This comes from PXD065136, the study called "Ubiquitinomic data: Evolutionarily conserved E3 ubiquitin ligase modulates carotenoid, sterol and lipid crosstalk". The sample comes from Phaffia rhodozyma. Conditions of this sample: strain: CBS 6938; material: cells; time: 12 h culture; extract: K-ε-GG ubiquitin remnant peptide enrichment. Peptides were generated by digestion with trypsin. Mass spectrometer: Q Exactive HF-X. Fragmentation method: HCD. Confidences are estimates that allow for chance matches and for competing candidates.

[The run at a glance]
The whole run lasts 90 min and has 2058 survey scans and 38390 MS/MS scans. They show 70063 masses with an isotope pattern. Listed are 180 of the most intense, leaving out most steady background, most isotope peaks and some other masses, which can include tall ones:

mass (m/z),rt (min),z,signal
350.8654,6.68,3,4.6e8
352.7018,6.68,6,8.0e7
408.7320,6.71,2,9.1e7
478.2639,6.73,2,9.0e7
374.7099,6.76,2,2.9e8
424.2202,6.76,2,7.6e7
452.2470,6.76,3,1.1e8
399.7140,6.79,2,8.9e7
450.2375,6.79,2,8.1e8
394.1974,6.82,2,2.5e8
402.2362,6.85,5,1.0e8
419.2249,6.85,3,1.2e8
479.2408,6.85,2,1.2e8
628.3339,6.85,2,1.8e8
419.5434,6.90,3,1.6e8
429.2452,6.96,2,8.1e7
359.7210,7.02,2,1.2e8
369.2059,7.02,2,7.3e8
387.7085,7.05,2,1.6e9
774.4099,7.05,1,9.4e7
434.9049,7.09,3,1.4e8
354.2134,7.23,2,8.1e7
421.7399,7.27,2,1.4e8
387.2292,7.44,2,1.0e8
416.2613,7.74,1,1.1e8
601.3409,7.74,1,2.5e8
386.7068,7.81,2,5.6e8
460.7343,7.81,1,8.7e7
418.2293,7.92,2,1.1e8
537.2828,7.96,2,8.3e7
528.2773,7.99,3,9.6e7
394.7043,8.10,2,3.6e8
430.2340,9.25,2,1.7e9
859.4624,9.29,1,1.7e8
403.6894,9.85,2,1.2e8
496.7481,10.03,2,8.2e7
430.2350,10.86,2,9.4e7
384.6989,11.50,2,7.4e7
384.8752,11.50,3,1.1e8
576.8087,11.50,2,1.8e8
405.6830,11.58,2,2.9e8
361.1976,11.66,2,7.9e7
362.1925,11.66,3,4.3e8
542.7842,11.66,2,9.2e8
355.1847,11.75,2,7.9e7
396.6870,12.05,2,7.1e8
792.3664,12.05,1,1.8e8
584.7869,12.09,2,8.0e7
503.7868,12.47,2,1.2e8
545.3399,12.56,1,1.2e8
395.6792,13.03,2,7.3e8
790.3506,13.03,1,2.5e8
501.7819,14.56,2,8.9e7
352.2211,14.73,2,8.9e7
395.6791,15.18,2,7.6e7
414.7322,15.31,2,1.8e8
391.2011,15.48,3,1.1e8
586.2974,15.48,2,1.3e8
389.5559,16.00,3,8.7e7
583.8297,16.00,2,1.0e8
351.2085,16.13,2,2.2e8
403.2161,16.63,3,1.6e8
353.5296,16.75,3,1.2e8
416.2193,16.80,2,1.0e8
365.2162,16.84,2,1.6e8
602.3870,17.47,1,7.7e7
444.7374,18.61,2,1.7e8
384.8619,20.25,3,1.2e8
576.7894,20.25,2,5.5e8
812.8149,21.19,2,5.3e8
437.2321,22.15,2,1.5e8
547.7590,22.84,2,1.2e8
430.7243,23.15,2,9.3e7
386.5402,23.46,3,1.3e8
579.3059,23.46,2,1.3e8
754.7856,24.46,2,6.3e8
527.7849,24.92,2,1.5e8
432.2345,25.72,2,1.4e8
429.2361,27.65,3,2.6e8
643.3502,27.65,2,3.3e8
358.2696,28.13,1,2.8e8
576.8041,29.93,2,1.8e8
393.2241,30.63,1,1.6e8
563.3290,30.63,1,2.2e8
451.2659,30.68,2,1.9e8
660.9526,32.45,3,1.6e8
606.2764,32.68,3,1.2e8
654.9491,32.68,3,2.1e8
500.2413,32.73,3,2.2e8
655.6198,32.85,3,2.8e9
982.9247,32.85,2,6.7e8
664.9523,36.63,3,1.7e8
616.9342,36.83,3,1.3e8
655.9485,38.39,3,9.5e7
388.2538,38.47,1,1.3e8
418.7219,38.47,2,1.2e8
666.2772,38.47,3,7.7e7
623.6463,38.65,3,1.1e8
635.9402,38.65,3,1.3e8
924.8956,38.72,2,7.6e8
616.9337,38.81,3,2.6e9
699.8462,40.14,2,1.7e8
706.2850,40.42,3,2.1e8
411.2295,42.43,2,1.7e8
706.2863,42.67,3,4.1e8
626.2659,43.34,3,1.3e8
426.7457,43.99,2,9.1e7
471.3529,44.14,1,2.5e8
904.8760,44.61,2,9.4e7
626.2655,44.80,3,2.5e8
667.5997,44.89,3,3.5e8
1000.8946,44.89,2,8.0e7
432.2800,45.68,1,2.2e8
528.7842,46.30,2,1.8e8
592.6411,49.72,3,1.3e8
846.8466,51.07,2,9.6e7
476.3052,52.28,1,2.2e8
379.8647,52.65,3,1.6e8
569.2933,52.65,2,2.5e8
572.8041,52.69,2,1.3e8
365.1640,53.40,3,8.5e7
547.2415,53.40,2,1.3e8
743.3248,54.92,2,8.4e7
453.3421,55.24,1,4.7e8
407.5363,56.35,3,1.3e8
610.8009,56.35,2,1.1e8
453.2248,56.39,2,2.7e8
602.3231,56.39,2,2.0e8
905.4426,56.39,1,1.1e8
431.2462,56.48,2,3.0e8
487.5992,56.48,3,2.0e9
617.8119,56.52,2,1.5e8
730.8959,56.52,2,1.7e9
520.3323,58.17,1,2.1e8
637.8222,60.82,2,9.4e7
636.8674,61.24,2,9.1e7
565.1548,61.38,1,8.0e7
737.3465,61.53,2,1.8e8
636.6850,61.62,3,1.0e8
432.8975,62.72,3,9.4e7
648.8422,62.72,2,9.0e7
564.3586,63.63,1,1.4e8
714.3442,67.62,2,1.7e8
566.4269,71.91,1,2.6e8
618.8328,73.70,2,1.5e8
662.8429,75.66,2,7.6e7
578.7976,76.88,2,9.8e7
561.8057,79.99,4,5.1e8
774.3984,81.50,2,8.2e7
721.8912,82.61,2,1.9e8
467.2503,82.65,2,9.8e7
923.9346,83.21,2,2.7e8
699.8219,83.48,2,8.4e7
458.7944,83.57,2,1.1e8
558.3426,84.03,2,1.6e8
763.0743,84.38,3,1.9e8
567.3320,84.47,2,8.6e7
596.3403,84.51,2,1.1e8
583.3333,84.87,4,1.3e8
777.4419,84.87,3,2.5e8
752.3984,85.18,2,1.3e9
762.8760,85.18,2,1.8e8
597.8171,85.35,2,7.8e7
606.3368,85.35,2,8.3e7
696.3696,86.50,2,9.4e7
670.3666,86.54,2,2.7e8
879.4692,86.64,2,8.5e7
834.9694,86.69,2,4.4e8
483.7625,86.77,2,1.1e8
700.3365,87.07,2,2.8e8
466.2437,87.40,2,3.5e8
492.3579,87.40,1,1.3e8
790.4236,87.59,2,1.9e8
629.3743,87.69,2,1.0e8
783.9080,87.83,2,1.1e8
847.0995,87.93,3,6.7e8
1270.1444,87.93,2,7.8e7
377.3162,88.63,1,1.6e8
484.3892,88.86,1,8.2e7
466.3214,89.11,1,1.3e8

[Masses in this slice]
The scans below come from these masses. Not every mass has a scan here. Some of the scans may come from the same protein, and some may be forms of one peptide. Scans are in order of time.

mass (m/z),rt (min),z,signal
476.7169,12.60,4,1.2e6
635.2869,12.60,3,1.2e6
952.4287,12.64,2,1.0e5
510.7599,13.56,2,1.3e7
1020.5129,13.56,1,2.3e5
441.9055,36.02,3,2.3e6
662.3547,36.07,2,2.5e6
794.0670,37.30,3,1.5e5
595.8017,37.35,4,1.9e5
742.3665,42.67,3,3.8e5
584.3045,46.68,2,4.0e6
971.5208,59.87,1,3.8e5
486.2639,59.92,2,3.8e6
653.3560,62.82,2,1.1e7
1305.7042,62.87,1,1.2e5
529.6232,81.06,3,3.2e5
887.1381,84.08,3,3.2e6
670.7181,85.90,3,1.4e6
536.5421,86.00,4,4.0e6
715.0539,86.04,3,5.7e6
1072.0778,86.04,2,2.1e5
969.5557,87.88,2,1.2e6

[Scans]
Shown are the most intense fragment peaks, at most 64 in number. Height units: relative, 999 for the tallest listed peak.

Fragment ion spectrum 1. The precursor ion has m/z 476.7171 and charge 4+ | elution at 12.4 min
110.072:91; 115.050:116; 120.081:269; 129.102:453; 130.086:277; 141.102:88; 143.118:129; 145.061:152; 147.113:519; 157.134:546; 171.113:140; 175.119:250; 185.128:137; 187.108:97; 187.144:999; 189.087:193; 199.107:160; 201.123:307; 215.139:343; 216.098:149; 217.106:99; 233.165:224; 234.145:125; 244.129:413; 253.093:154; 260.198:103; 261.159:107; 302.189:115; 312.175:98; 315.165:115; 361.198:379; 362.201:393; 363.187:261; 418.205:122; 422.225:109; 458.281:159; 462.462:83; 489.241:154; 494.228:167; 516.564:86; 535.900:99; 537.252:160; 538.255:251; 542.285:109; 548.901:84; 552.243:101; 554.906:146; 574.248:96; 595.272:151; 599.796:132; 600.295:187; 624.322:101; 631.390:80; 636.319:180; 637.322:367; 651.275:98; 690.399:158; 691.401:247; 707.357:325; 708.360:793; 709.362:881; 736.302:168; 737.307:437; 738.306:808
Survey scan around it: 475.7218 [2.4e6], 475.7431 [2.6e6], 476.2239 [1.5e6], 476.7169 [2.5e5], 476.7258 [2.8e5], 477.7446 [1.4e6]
Assignments: 157.134 [a2] | 147.113 [y1] | 129.102 [y1-18] | 130.086 [y1-17] | 363.187 [y3] | 494.228 [y4] | 595.272 [y5] | 185.128 [b2] | 552.243 [b5] | 110.072 [H immonium]
Call: ALDHDDRDEK[GG]TMSEK
Match confidence: fairly high, 90%
Close rivals: none
Probably co-isolated: SGVAVDTSSK (2+), giving 145.061 [b2] | 234.145 [y2] | 244.129 [b3] | 315.165 [b4] | 422.225 [y4] | 537.252 [y5] | 636.319 [y6] | 707.357 [y7]

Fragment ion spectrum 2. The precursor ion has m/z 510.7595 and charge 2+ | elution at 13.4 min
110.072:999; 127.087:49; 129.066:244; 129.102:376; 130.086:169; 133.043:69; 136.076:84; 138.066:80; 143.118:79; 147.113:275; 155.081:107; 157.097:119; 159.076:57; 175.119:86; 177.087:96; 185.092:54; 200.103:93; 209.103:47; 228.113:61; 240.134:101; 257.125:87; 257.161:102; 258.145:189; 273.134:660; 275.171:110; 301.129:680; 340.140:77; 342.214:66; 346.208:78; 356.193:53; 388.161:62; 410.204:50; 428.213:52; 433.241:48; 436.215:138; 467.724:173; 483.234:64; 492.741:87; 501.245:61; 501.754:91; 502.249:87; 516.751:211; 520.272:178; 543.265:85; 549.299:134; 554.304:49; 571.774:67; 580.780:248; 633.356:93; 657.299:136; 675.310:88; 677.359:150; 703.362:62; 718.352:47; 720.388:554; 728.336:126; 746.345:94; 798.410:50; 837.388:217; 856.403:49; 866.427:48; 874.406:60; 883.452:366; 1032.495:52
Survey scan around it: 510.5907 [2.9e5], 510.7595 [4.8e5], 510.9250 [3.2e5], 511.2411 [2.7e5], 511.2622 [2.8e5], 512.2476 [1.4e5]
Assignments: 110.072 [H immonium] | 301.129 [b2] | 273.134 [a2] | 720.388 [y7] | 129.102 [y1-18] | 883.452 [y8] | 147.113 [y1] | 258.145 [y2-17] | 520.272 [y5] | 130.086 [y1-17] | 657.299 [b6-18] | 728.336 [b7-18] | 275.171 [y2] | 257.161 [y2-18] | 746.345 [b7] | 633.356 [y6] | 200.103 [int. AQ] | 501.754 [precursor-18^2] | 675.310 [b6] | 502.249 [precursor-17^2] | 136.076 [Y immonium] | 346.208 [y3] | 483.234 [b4-18] | 703.362 [y7-17] | 388.161 [b3] | 501.245 [b4] | 874.406 [b8] | 159.076 [int. SA] | 856.403 [b8-18] | 433.241 [y4] | 866.427 [y8-17] | 718.352 [a7]
Call: HYSISSAQK
Match confidence: high, 99%
Close rivals: none

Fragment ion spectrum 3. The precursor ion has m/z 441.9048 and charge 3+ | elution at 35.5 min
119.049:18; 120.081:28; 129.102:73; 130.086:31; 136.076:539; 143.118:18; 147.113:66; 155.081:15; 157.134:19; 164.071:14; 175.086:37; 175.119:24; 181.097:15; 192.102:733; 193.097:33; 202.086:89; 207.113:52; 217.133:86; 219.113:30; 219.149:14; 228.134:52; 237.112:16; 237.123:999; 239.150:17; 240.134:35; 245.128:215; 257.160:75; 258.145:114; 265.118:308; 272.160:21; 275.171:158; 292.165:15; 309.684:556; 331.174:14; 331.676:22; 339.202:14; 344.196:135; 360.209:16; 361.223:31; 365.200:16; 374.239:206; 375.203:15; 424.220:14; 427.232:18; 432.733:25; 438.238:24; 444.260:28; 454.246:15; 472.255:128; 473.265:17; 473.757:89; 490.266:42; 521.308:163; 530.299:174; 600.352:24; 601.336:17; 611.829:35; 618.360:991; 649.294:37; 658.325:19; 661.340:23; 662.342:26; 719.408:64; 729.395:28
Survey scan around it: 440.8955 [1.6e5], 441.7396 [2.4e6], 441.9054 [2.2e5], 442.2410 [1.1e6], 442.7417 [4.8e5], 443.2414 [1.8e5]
Assignments: 237.123 [a2] | 136.076 [Y immonium] | 265.118 [b2] | 530.299 [y9^2] | 473.757 [y8^2] | 611.829 [y10^2] | 438.238 [y7^2] | 175.119 [y1] | 272.160 [int. ATV] | 658.325 [y5-17]
Call: TYLATVTENRR
Match confidence: fairly high, 95%
Close rivals: none
Probably co-isolated: YTPFVQK (2+), giving 147.113 [y1] | 275.171 [y2] | 374.239 [y3] | 521.308 [y4] | 618.360 [y5] | 719.408 [y6]

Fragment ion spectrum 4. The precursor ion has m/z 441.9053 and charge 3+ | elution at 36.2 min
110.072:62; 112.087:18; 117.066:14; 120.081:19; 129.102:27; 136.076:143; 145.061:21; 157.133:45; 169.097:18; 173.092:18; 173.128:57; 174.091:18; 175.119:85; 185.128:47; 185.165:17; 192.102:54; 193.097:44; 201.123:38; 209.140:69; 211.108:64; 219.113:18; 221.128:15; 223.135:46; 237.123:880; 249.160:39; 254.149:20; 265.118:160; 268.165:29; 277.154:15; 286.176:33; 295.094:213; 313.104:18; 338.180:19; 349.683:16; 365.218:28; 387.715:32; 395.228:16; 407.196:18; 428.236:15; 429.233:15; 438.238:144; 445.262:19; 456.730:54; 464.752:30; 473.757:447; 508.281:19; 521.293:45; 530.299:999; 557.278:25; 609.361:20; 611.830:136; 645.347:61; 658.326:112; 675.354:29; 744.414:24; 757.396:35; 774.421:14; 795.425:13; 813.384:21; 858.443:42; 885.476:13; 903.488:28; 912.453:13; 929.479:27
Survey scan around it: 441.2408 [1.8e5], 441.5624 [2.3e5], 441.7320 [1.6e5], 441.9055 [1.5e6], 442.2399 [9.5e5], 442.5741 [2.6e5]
Same precursor as scan 3. The peaks in common include that scan's b2, y1, y7^2, y8^2, y9^2 and y10^2.
Assignments: 530.299 [y9^2] | 237.123 [a2] | 473.757 [y8^2] | 265.118 [b2] | 438.238 [y7^2] | 136.076 [Y immonium] | 611.830 [y10^2] | 658.326 [y5-17] | 175.119 [y1] | 173.128 [int. TV-28] | 185.128 [int. LA] | 223.135 [y3^2] | 521.293 [y9-18^2] | 157.133 [int. LA-28] | 858.443 [y7-17] | 249.160 [int. YL-28] | 201.123 [int. TV] | 757.396 [y6-17] | 286.176 [int. LAT] | 387.715 [y6^2] | 464.752 [y8-18^2] | 675.354 [y5] | 268.165 [int. LAT-18] | 929.479 [y8-17] | 557.278 [y4-17] | 338.180 [y5^2] | 445.262 [y3] | 173.092 [int. AT] | 112.087 [R-17 immonium] | 277.154 [int. YL] | 428.236 [y3-17] | 429.233 [y7-18^2] | 774.421 [y6]
Call: TYLATVTENRR
Match confidence: high, 99%
Close rivals: none

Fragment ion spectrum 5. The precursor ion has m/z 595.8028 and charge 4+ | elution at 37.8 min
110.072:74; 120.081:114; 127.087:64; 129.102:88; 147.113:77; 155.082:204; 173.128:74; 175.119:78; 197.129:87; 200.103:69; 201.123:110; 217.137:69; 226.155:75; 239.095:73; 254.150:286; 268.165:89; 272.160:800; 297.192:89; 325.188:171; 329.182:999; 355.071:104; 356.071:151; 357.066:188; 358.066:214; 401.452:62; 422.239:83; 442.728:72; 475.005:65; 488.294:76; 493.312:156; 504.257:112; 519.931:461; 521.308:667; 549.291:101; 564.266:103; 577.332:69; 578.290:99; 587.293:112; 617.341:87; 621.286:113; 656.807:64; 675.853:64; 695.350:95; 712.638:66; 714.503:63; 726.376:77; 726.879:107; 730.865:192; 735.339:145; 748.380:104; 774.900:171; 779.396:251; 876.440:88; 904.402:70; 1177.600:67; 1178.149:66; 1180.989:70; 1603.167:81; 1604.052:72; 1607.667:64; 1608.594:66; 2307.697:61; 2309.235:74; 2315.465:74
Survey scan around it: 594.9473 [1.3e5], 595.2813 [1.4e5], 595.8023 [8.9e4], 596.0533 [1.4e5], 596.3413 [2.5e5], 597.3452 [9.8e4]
Assignments: 774.900 [y14^2] | 735.339 [b7] | 201.123 [b2] | 726.879 [y13^2 13C] | 549.291 [y15^3] | 175.119 [y1] | 726.376 [y13^2] | 110.072 [H immonium] | 173.128 [a2] | 675.853 [y12^2]
Call: TVDHPANPPTSTLTNTSTVDRR
Match confidence: fairly high, 90%
Close rivals: none

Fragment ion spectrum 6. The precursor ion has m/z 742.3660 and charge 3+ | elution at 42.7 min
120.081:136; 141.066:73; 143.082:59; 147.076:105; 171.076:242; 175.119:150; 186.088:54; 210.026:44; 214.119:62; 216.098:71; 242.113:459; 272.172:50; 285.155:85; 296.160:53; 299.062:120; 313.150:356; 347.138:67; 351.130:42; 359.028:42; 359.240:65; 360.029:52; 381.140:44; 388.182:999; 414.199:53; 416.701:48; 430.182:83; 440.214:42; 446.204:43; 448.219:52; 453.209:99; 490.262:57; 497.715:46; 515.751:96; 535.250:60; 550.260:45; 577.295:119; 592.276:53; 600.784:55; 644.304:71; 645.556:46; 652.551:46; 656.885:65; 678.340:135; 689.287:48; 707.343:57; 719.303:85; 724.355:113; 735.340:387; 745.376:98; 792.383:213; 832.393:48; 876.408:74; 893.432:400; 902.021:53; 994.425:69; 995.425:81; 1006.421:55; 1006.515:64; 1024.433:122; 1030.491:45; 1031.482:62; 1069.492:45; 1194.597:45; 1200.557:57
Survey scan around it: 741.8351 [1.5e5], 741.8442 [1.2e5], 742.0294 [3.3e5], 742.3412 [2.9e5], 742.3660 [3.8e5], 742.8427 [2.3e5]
Assignments: 388.182 [y7-17^2] | 893.432 [y8] | 735.340 [b7] | 792.383 [y7] | 175.119 [y1] | 678.340 [y6] | 577.295 [y5] | 453.209 [b4] | 745.376 [y14^2] | 515.751 [b10^2] | 876.408 [y8-17] | 216.098 [int. TN] | 1006.515 [y9] | 1200.557 [b12-18] | 707.343 [a7] | 490.262 [y4] | 600.784 [b12-18^2] | 186.088 [int. AN] | 296.160 [int. PPT] | 416.701 [b8^2] | 832.393 [b8] | 550.260 [b5] | 1030.491 [b10] | 1194.597 [y11]
Call: TVDHPANPPTSTLTNTSTVDR with an M+1 precursor
Match confidence: high, 99%
Close rivals: none

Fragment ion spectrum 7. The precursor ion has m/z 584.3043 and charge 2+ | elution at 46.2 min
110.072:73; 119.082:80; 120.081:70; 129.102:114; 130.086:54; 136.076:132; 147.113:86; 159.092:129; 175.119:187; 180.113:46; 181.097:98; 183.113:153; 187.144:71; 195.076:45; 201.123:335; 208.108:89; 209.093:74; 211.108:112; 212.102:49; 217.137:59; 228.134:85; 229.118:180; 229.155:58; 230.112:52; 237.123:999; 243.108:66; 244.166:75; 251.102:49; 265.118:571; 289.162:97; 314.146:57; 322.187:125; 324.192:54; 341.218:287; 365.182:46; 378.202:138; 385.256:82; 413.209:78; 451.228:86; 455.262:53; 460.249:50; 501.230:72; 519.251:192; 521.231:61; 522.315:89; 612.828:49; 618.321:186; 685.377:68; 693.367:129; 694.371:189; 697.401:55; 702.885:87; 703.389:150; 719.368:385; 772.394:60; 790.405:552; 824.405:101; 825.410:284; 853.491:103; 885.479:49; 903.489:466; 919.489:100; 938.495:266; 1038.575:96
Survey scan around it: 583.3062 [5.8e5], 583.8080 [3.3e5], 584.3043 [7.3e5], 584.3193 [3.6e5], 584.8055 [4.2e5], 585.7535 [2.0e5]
Against scan 4, this peptide measures about 156.10 Da lighter. The peaks in common include scan 4's b2 and y1. Moved by the same mass: that scan's y3 to 289.162 (y2 here), y5 to 519.251 (y4 here), y6 to 618.321 (y5 here).
Assignments: 237.123 [a2] | 265.118 [b2] | 790.405 [y7] | 903.489 [y8] | 719.368 [y6] | 201.123 [int. TV] | 519.251 [y4] | 175.119 [y1] | 618.321 [y5] | 183.113 [int. TV-18] | 378.202 [b3] | 136.076 [Y immonium] | 289.162 [y2] | 772.394 [y7-18] | 885.479 [y8-18]
Call: TYLATVTENR
Match confidence: high, 99%
Close rivals: none

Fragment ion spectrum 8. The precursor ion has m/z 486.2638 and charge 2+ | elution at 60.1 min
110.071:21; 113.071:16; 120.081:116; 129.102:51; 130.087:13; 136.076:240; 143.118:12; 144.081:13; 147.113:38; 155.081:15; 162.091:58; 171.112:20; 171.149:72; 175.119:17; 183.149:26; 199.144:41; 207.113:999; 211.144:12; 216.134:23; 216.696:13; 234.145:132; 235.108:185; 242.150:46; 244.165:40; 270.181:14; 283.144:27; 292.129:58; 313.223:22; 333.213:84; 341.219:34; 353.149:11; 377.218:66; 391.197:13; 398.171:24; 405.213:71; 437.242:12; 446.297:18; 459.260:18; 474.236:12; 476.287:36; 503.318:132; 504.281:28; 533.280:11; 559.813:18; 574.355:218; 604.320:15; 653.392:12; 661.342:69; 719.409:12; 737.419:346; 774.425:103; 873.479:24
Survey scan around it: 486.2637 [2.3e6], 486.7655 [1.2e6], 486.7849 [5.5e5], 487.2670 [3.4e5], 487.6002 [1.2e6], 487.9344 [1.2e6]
Assignments: 207.113 [a2] | 737.419 [y7] | 136.076 [Y immonium] | 574.355 [y6] | 235.108 [b2] | 503.318 [y5] | 234.145 [y2] | 120.081 [F immonium] | 333.213 [y3] | 405.213 [int. YAGL] | 292.129 [int. YAG] | 129.102 [y1-18] | 242.150 [int. AGL] | 147.113 [y1] | 341.219 [int. AGLV] | 398.171 [b3] | 216.134 [y2-18] | 171.112 [int. GL] | 446.297 [y4] | 270.181 [int. GLV] | 130.087 [y1-17] | 143.118 [int. GL-28] | 719.409 [y7-18]
Call: SFYAGLVSK
Match confidence: high, 99%
Close rivals: none
Probably co-isolated: VVLGAATWR (2+), giving 175.119 [y1] | 199.144 [b2] | 533.280 [y4] | 604.320 [y5] | 661.342 [y6] | 774.425 [y7]

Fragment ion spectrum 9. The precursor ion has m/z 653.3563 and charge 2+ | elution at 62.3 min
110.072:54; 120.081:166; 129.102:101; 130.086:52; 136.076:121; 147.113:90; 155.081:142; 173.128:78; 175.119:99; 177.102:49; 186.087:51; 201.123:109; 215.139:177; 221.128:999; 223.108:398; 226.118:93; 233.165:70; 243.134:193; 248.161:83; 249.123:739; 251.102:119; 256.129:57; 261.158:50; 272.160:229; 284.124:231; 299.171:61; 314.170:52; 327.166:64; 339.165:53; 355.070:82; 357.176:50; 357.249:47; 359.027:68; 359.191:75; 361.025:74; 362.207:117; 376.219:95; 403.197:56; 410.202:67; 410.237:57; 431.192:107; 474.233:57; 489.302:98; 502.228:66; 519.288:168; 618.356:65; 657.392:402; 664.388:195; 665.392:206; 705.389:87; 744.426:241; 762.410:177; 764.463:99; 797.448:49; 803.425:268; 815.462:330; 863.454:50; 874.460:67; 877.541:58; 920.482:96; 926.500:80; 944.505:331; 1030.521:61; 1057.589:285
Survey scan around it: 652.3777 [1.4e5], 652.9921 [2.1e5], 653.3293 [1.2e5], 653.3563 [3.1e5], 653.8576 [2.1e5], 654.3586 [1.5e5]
Assignments: 221.128 [a2] | 249.123 [b2] | 657.392 [y6] | 944.505 [y9] | 815.462 [y8] | 1057.589 [y10] | 744.426 [y7] | 243.134 [int. LE] | 215.139 [int. LE-28] | 120.081 [F immonium] | 362.207 [b3] | 129.102 [y1-18] | 489.302 [y4] | 376.219 [y3] | 147.113 [y1] | 248.161 [y2] | 926.500 [y9-18] | 359.191 [y3-17] | 233.165 [int. FL-28] | 327.166 [int. ASPA] | 410.237 [int. PALQ] | 256.129 [int. ASP] | 130.086 [y1-17] | 314.170 [int. LEA] | 261.158 [int. FL] | 797.448 [y8-18]
Call: TFLEASPALQTK
Match confidence: high, 99%
Close rivals: none

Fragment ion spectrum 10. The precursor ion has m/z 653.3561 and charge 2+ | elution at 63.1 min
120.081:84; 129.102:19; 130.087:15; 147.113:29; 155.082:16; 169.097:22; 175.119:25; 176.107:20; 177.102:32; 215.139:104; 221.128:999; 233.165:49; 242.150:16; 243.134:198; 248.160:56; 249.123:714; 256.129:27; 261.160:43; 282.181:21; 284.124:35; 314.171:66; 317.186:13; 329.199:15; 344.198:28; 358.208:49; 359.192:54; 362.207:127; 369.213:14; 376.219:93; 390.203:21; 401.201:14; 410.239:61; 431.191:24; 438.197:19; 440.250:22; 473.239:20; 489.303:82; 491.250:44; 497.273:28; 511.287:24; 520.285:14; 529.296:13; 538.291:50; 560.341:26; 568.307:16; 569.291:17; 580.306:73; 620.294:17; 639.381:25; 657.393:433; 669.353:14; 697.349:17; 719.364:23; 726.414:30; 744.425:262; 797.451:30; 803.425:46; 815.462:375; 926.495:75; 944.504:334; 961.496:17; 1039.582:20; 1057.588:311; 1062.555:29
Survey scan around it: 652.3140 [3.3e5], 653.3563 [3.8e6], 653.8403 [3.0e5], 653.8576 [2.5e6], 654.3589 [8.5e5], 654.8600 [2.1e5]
The same precursor as scan 9. Recurring here: that scan's y2, y3, y4, y6, y7, y8, y9 and y10.
Assignments: 221.128 [a2] | 249.123 [b2] | 657.393 [y6] | 815.462 [y8] | 944.504 [y9] | 1057.588 [y10] | 744.425 [y7] | 243.134 [int. LE] | 362.207 [b3] | 215.139 [int. LE-28] | 376.219 [y3] | 120.081 [F immonium] | 489.303 [y4] | 926.495 [y9-18] | 314.171 [int. LEA] | 410.239 [int. PALQ] | 248.160 [y2] | 359.192 [y3-17] | 233.165 [int. FL-28] | 358.208 [y3-18] | 491.250 [b4] | 261.160 [int. FL] | 797.451 [y8-18] | 726.414 [y7-18] | 147.113 [y1] | 344.198 [b3-18] | 256.129 [int. ASP] | 560.341 [y5] | 639.381 [y6-18] | 511.287 [int. PALQT] | 169.097 [int. PA] | 282.181 [int. PAL] | 390.203 [int. FLE] | 473.239 [b4-18] | 1039.582 [y10-18] | 129.102 [y1-18] | 242.150 [int. LQ] | 329.199 [y6^2] | 130.087 [y1-17] | 369.213 [int. SPAL] | 401.201 [int. LEAS] | 529.296 [y10^2]
Call: TFLEASPALQTK
Match confidence: high, 99%
Close rivals: none

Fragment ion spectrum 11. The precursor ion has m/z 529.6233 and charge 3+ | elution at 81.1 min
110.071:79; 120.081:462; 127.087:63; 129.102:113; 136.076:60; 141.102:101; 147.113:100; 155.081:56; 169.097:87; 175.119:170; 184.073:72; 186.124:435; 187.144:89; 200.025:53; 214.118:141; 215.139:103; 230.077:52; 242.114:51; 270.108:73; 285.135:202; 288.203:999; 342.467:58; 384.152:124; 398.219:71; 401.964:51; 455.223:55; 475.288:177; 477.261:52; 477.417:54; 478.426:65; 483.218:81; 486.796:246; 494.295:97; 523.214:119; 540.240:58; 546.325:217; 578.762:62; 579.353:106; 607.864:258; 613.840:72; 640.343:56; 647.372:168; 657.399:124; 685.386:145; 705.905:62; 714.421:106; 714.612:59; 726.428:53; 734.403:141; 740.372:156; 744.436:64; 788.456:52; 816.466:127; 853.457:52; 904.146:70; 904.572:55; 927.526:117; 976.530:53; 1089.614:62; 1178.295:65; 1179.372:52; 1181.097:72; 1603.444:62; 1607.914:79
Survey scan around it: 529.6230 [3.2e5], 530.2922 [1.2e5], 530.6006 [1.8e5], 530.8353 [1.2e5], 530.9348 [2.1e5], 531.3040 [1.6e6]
Assignments: 120.081 [F immonium] | 186.124 [a2] | 546.325 [y6] | 475.288 [y5] | 647.372 [y7] | 740.372 [b6] | 214.118 [b2] | 734.403 [y8] | 129.102 [y1-18] | 147.113 [y1] | 110.071 [H immonium] | 613.840 [y12^2] | 398.219 [int. FHL] | 1089.614 [y11] | 976.530 [y10] | 853.457 [b7]
Call: NVFHLELSTAGTGLK
Match confidence: high, 99%
Close rivals: none

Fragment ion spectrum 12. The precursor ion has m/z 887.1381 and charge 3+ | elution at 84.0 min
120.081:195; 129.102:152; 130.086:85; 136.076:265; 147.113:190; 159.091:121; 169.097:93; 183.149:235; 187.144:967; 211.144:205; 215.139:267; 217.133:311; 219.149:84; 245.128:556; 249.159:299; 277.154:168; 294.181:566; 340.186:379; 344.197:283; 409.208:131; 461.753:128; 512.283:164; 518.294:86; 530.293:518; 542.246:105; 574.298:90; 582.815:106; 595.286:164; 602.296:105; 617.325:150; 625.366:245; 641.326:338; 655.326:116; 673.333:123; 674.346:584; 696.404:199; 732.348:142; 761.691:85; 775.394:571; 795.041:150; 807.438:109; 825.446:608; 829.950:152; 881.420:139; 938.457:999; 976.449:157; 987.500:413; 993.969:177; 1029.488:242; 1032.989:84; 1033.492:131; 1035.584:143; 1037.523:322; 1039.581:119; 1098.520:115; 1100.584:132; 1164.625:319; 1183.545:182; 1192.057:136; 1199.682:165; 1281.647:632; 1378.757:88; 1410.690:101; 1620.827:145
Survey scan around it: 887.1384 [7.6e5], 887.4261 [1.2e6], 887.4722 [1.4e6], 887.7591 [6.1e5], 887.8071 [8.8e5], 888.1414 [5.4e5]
Assignments: 938.457 [y9] | 187.144 [a2] | 1281.647 [y12] | 674.346 [y7] | 775.394 [y8] | 294.181 [b3-18] | 245.128 [int. PF] | 530.293 [y5] | 340.186 [int. EPI] | 641.326 [y12^2] | 1037.523 [y10] | 217.133 [int. PF-28] | 344.197 [int. PFV] | 215.139 [b2] | 136.076 [Y immonium] | 625.366 [b11^2] | 183.149 [int. LP-28] | 211.144 [int. LP] | 696.404 [int. PATK[GG]LA] | 120.081 [F immonium] | 147.113 [y1] | 512.283 [y5-18] | 129.102 [y1-18] | 617.325 [y6] | 1620.827 [y15] | 1039.581 [b9] | 1410.690 [y13] | 169.097 [int. PA] | 1378.757 [b12] | 130.086 [y1-17]
Call: TLPATK[GG]LAEPIEPFVYTGSPSAQK
Match confidence: fairly high, 90%
Close rivals: none
Probably co-isolated: YLTSHATSWRPGTDSGYAIWDFK (3+), giving 277.154 [b2] | 409.208 [y3] | 595.286 [y4] | 602.296 [b5] | 673.333 [b6]

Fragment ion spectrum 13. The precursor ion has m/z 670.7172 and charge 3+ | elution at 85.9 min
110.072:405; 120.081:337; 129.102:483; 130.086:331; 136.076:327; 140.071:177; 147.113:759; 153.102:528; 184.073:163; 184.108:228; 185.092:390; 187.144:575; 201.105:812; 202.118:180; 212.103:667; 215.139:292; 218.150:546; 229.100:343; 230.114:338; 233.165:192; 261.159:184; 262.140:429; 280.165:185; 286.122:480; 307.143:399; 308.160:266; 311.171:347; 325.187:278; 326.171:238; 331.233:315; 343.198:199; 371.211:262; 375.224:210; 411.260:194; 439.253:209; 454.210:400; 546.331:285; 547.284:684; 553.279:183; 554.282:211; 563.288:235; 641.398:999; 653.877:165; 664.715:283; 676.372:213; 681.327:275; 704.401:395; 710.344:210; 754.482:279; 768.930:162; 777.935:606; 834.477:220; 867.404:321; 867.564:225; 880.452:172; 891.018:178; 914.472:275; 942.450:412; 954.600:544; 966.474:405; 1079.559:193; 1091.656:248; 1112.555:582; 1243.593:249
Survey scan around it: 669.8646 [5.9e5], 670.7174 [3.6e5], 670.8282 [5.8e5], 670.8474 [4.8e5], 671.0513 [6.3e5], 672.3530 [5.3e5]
Assignments: 641.398 [y6] | 147.113 [y1] | 212.103 [b2-18] | 777.935 [y14^2] | 187.144 [int. TL-28] | 218.150 [y2] | 954.600 [y9] | 129.102 [y1-18] | 110.072 [H immonium] | 704.401 [b6] | 311.171 [int. PNV] | 230.114 [b2] | 120.081 [F immonium] | 130.086 [y1-17] | 331.233 [y3] | 215.139 [int. TL] | 546.331 [y10^2] | 664.715 [precursor-18^3] | 754.482 [y7] | 325.187 [b3-18] | 1091.656 [y10] | 326.171 [b3-17] | 563.288 [b10-18^2] | 867.564 [y8] | 834.477 [y15^2] | 676.372 [b12-18^2] | 439.253 [b4-17] | 343.198 [b3] | 411.260 [int. SLLP] | 233.165 [int. LF-28] | 261.159 [int. LF] | 202.118 [a2] | 891.018 [y16^2] | 653.877 [y12^2] | 768.930 [y14-18^2]
Call: QTLLFTSQHSLLPNVLAK
Match confidence: high, 99%
Close rivals: none

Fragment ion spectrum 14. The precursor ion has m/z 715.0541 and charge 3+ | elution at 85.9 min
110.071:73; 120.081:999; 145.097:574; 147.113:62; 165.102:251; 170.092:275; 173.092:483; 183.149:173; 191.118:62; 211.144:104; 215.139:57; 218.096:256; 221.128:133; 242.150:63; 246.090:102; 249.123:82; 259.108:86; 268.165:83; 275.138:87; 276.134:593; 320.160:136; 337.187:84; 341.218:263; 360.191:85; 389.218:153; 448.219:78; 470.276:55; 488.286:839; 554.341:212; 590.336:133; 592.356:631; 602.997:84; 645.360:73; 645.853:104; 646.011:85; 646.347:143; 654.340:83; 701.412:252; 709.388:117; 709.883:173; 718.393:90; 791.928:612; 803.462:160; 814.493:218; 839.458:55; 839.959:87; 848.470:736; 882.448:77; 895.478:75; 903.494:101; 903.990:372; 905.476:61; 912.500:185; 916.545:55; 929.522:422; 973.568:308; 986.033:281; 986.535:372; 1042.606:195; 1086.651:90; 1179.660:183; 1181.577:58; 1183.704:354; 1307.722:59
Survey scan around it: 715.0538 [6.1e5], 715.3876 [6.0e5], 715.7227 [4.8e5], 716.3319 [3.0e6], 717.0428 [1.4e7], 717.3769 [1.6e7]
Assignments: 120.081 [F immonium] | 848.470 [y14^2] | 791.928 [y13^2] | 276.134 [int. FQ] | 145.097 [a2] | 173.092 [b2] | 929.522 [y8] | 903.990 [y15-17^2] | 986.535 [y16^2 13C] | 986.033 [y16^2] | 341.218 [y3] | 701.412 [y6] | 814.493 [y7] | 554.341 [y5] | 1042.606 [y9] | 912.500 [y15^2] | 1179.660 [y10] | 709.883 [y12-17^2] | 389.218 [int. FQL] | 320.160 [b3] | 590.336 [y10^2] | 645.853 [y11-17^2] | 903.494 [y15-18^2] | 718.393 [y12^2] | 839.959 [y14-17^2] | 448.219 [b4] | 110.071 [H immonium] | 645.360 [y11-18^2] | 242.150 [int. QL] | 147.113 [y1] | 1307.722 [y11] | 839.458 [y14-18^2]
Call: TAFQLFQQHIDIFGRPPK
Match confidence: high, 99%
Close rivals: none

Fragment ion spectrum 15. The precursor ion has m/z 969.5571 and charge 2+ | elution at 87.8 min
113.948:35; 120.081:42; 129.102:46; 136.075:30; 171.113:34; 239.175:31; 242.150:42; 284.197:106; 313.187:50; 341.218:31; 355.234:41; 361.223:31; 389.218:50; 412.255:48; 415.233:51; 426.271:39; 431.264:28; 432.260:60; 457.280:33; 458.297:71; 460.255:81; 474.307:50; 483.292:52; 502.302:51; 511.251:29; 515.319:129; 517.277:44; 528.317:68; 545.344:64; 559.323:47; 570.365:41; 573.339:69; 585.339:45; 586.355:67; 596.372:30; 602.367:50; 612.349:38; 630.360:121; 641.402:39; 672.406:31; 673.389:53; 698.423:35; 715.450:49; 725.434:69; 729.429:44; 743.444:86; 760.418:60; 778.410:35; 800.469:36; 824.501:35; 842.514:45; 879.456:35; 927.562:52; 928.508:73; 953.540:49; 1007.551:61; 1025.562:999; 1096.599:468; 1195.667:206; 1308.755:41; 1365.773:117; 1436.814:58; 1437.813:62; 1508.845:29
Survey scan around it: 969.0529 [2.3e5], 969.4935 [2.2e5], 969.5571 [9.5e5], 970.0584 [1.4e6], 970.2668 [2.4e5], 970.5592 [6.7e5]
Assignments: 1025.562 [y11] | 1096.599 [y12] | 1195.667 [y13] | 515.319 [y5] | 630.360 [b7] | 1365.773 [y15] | 284.197 [b3] | 743.444 [b8] | 928.508 [y10] | 458.297 [y4] | 573.339 [b6] | 725.434 [b8-18] | 586.355 [y6] | 545.344 [a6] | 1437.813 [y16 13C] | 1007.551 [y11-18] | 760.418 [y8] | 1436.814 [y16] | 673.389 [y7] | 502.302 [b5] | 602.367 [a7] | 474.307 [a5] | 313.187 [int. AAGL] | 715.450 [a8] | 129.102 [y1-18] | 842.514 [b9] | 242.150 [int. AGL] | 120.081 [F immonium] | 1308.755 [y14] | 612.349 [b7-18] | 824.501 [b9-18] | 171.113 [b2] | 341.218 [int. AGLV] | 511.251 [int. PPASSA] | 431.264 [b4]
Call: GLLFAAGLVAPPASSAGPLTK
Match confidence: high, 99%
Close rivals: none

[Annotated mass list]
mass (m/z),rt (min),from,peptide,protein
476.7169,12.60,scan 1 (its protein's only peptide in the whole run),ALDHDDRDEK[GG]TMSEK,Na h exchanger 1 (A0A0F7SX46) (rests on one peptide)
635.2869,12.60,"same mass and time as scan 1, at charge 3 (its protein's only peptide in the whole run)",ALDHDDRDEK[GG]TMSEK,Na h exchanger 1 (A0A0F7SX46) (rests on one peptide)
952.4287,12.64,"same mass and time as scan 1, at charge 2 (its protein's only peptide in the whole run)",ALDHDDRDEK[GG]TMSEK,Na h exchanger 1 (A0A0F7SX46) (rests on one peptide)
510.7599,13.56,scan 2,HYSISSAQK,assimilatory sulfite reductase (NADPH) (A0A0F7SGE2)
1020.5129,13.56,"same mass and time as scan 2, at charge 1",HYSISSAQK,assimilatory sulfite reductase (NADPH) (A0A0F7SGE2)
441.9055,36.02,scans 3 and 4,TYLATVTENRR,assimilatory sulfite reductase (NADPH) (A0A0F7SGE2)
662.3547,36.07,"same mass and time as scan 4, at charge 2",TYLATVTENRR,assimilatory sulfite reductase (NADPH) (A0A0F7SGE2)
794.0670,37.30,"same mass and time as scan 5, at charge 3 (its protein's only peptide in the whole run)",TVDHPANPPTSTLTNTSTVDRR,Protein phosphatase (A0A0F7SIW2) (rests on one peptide)
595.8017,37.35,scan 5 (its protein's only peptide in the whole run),TVDHPANPPTSTLTNTSTVDRR,Protein phosphatase (A0A0F7SIW2) (rests on one peptide)
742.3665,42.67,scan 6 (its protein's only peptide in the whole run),TVDHPANPPTSTLTNTSTVDR with an M+1 precursor,Protein phosphatase (A0A0F7SIW2) (rests on one peptide)
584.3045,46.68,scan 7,TYLATVTENR,assimilatory sulfite reductase (NADPH) (A0A0F7SGE2)
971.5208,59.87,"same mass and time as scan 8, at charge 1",SFYAGLVSK,assimilatory sulfite reductase (NADPH) (A0A0F7SGE2)
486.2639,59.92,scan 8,SFYAGLVSK,assimilatory sulfite reductase (NADPH) (A0A0F7SGE2)
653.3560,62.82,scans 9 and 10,TFLEASPALQTK,assimilatory sulfite reductase (NADPH) (A0A0F7SGE2)
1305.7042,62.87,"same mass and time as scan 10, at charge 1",TFLEASPALQTK,assimilatory sulfite reductase (NADPH) (A0A0F7SGE2)
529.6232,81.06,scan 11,NVFHLELSTAGTGLK,assimilatory sulfite reductase (NADPH) (A0A0F7SGE2)
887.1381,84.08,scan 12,TLPATK[GG]LAEPIEPFVYTGSPSAQK,assimilatory sulfite reductase (NADPH) (A0A0F7SGE2)
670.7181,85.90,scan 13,QTLLFTSQHSLLPNVLAK,assimilatory sulfite reductase (NADPH) (A0A0F7SGE2)
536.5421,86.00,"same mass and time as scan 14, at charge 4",TAFQLFQQHIDIFGRPPK,assimilatory sulfite reductase (NADPH) (A0A0F7SGE2)
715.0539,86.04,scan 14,TAFQLFQQHIDIFGRPPK,assimilatory sulfite reductase (NADPH) (A0A0F7SGE2)
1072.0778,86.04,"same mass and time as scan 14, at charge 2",TAFQLFQQHIDIFGRPPK,assimilatory sulfite reductase (NADPH) (A0A0F7SGE2)
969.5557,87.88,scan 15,GLLFAAGLVAPPASSAGPLTK,assimilatory sulfite reductase (NADPH) (A0A0F7SGE2)

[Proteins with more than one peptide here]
- Scans 2, 3, 4, 7, 8, 9, 10, 11, 12, 13, 14 and 15: 10 peptides of assimilatory sulfite reductase (NADPH) (A0A0F7SGE2, Phaffia rhodozyma). These scans cover residues 209-232, 333-383, 637-647, 656-670, 718-744 and 807-815 of its 1026 residues.
- Scans 5 and 6: 2 peptides of Protein phosphatase (A0A0F7SIW2, Phaffia rhodozyma). These scans cover residues 38-59 of its 637 residues.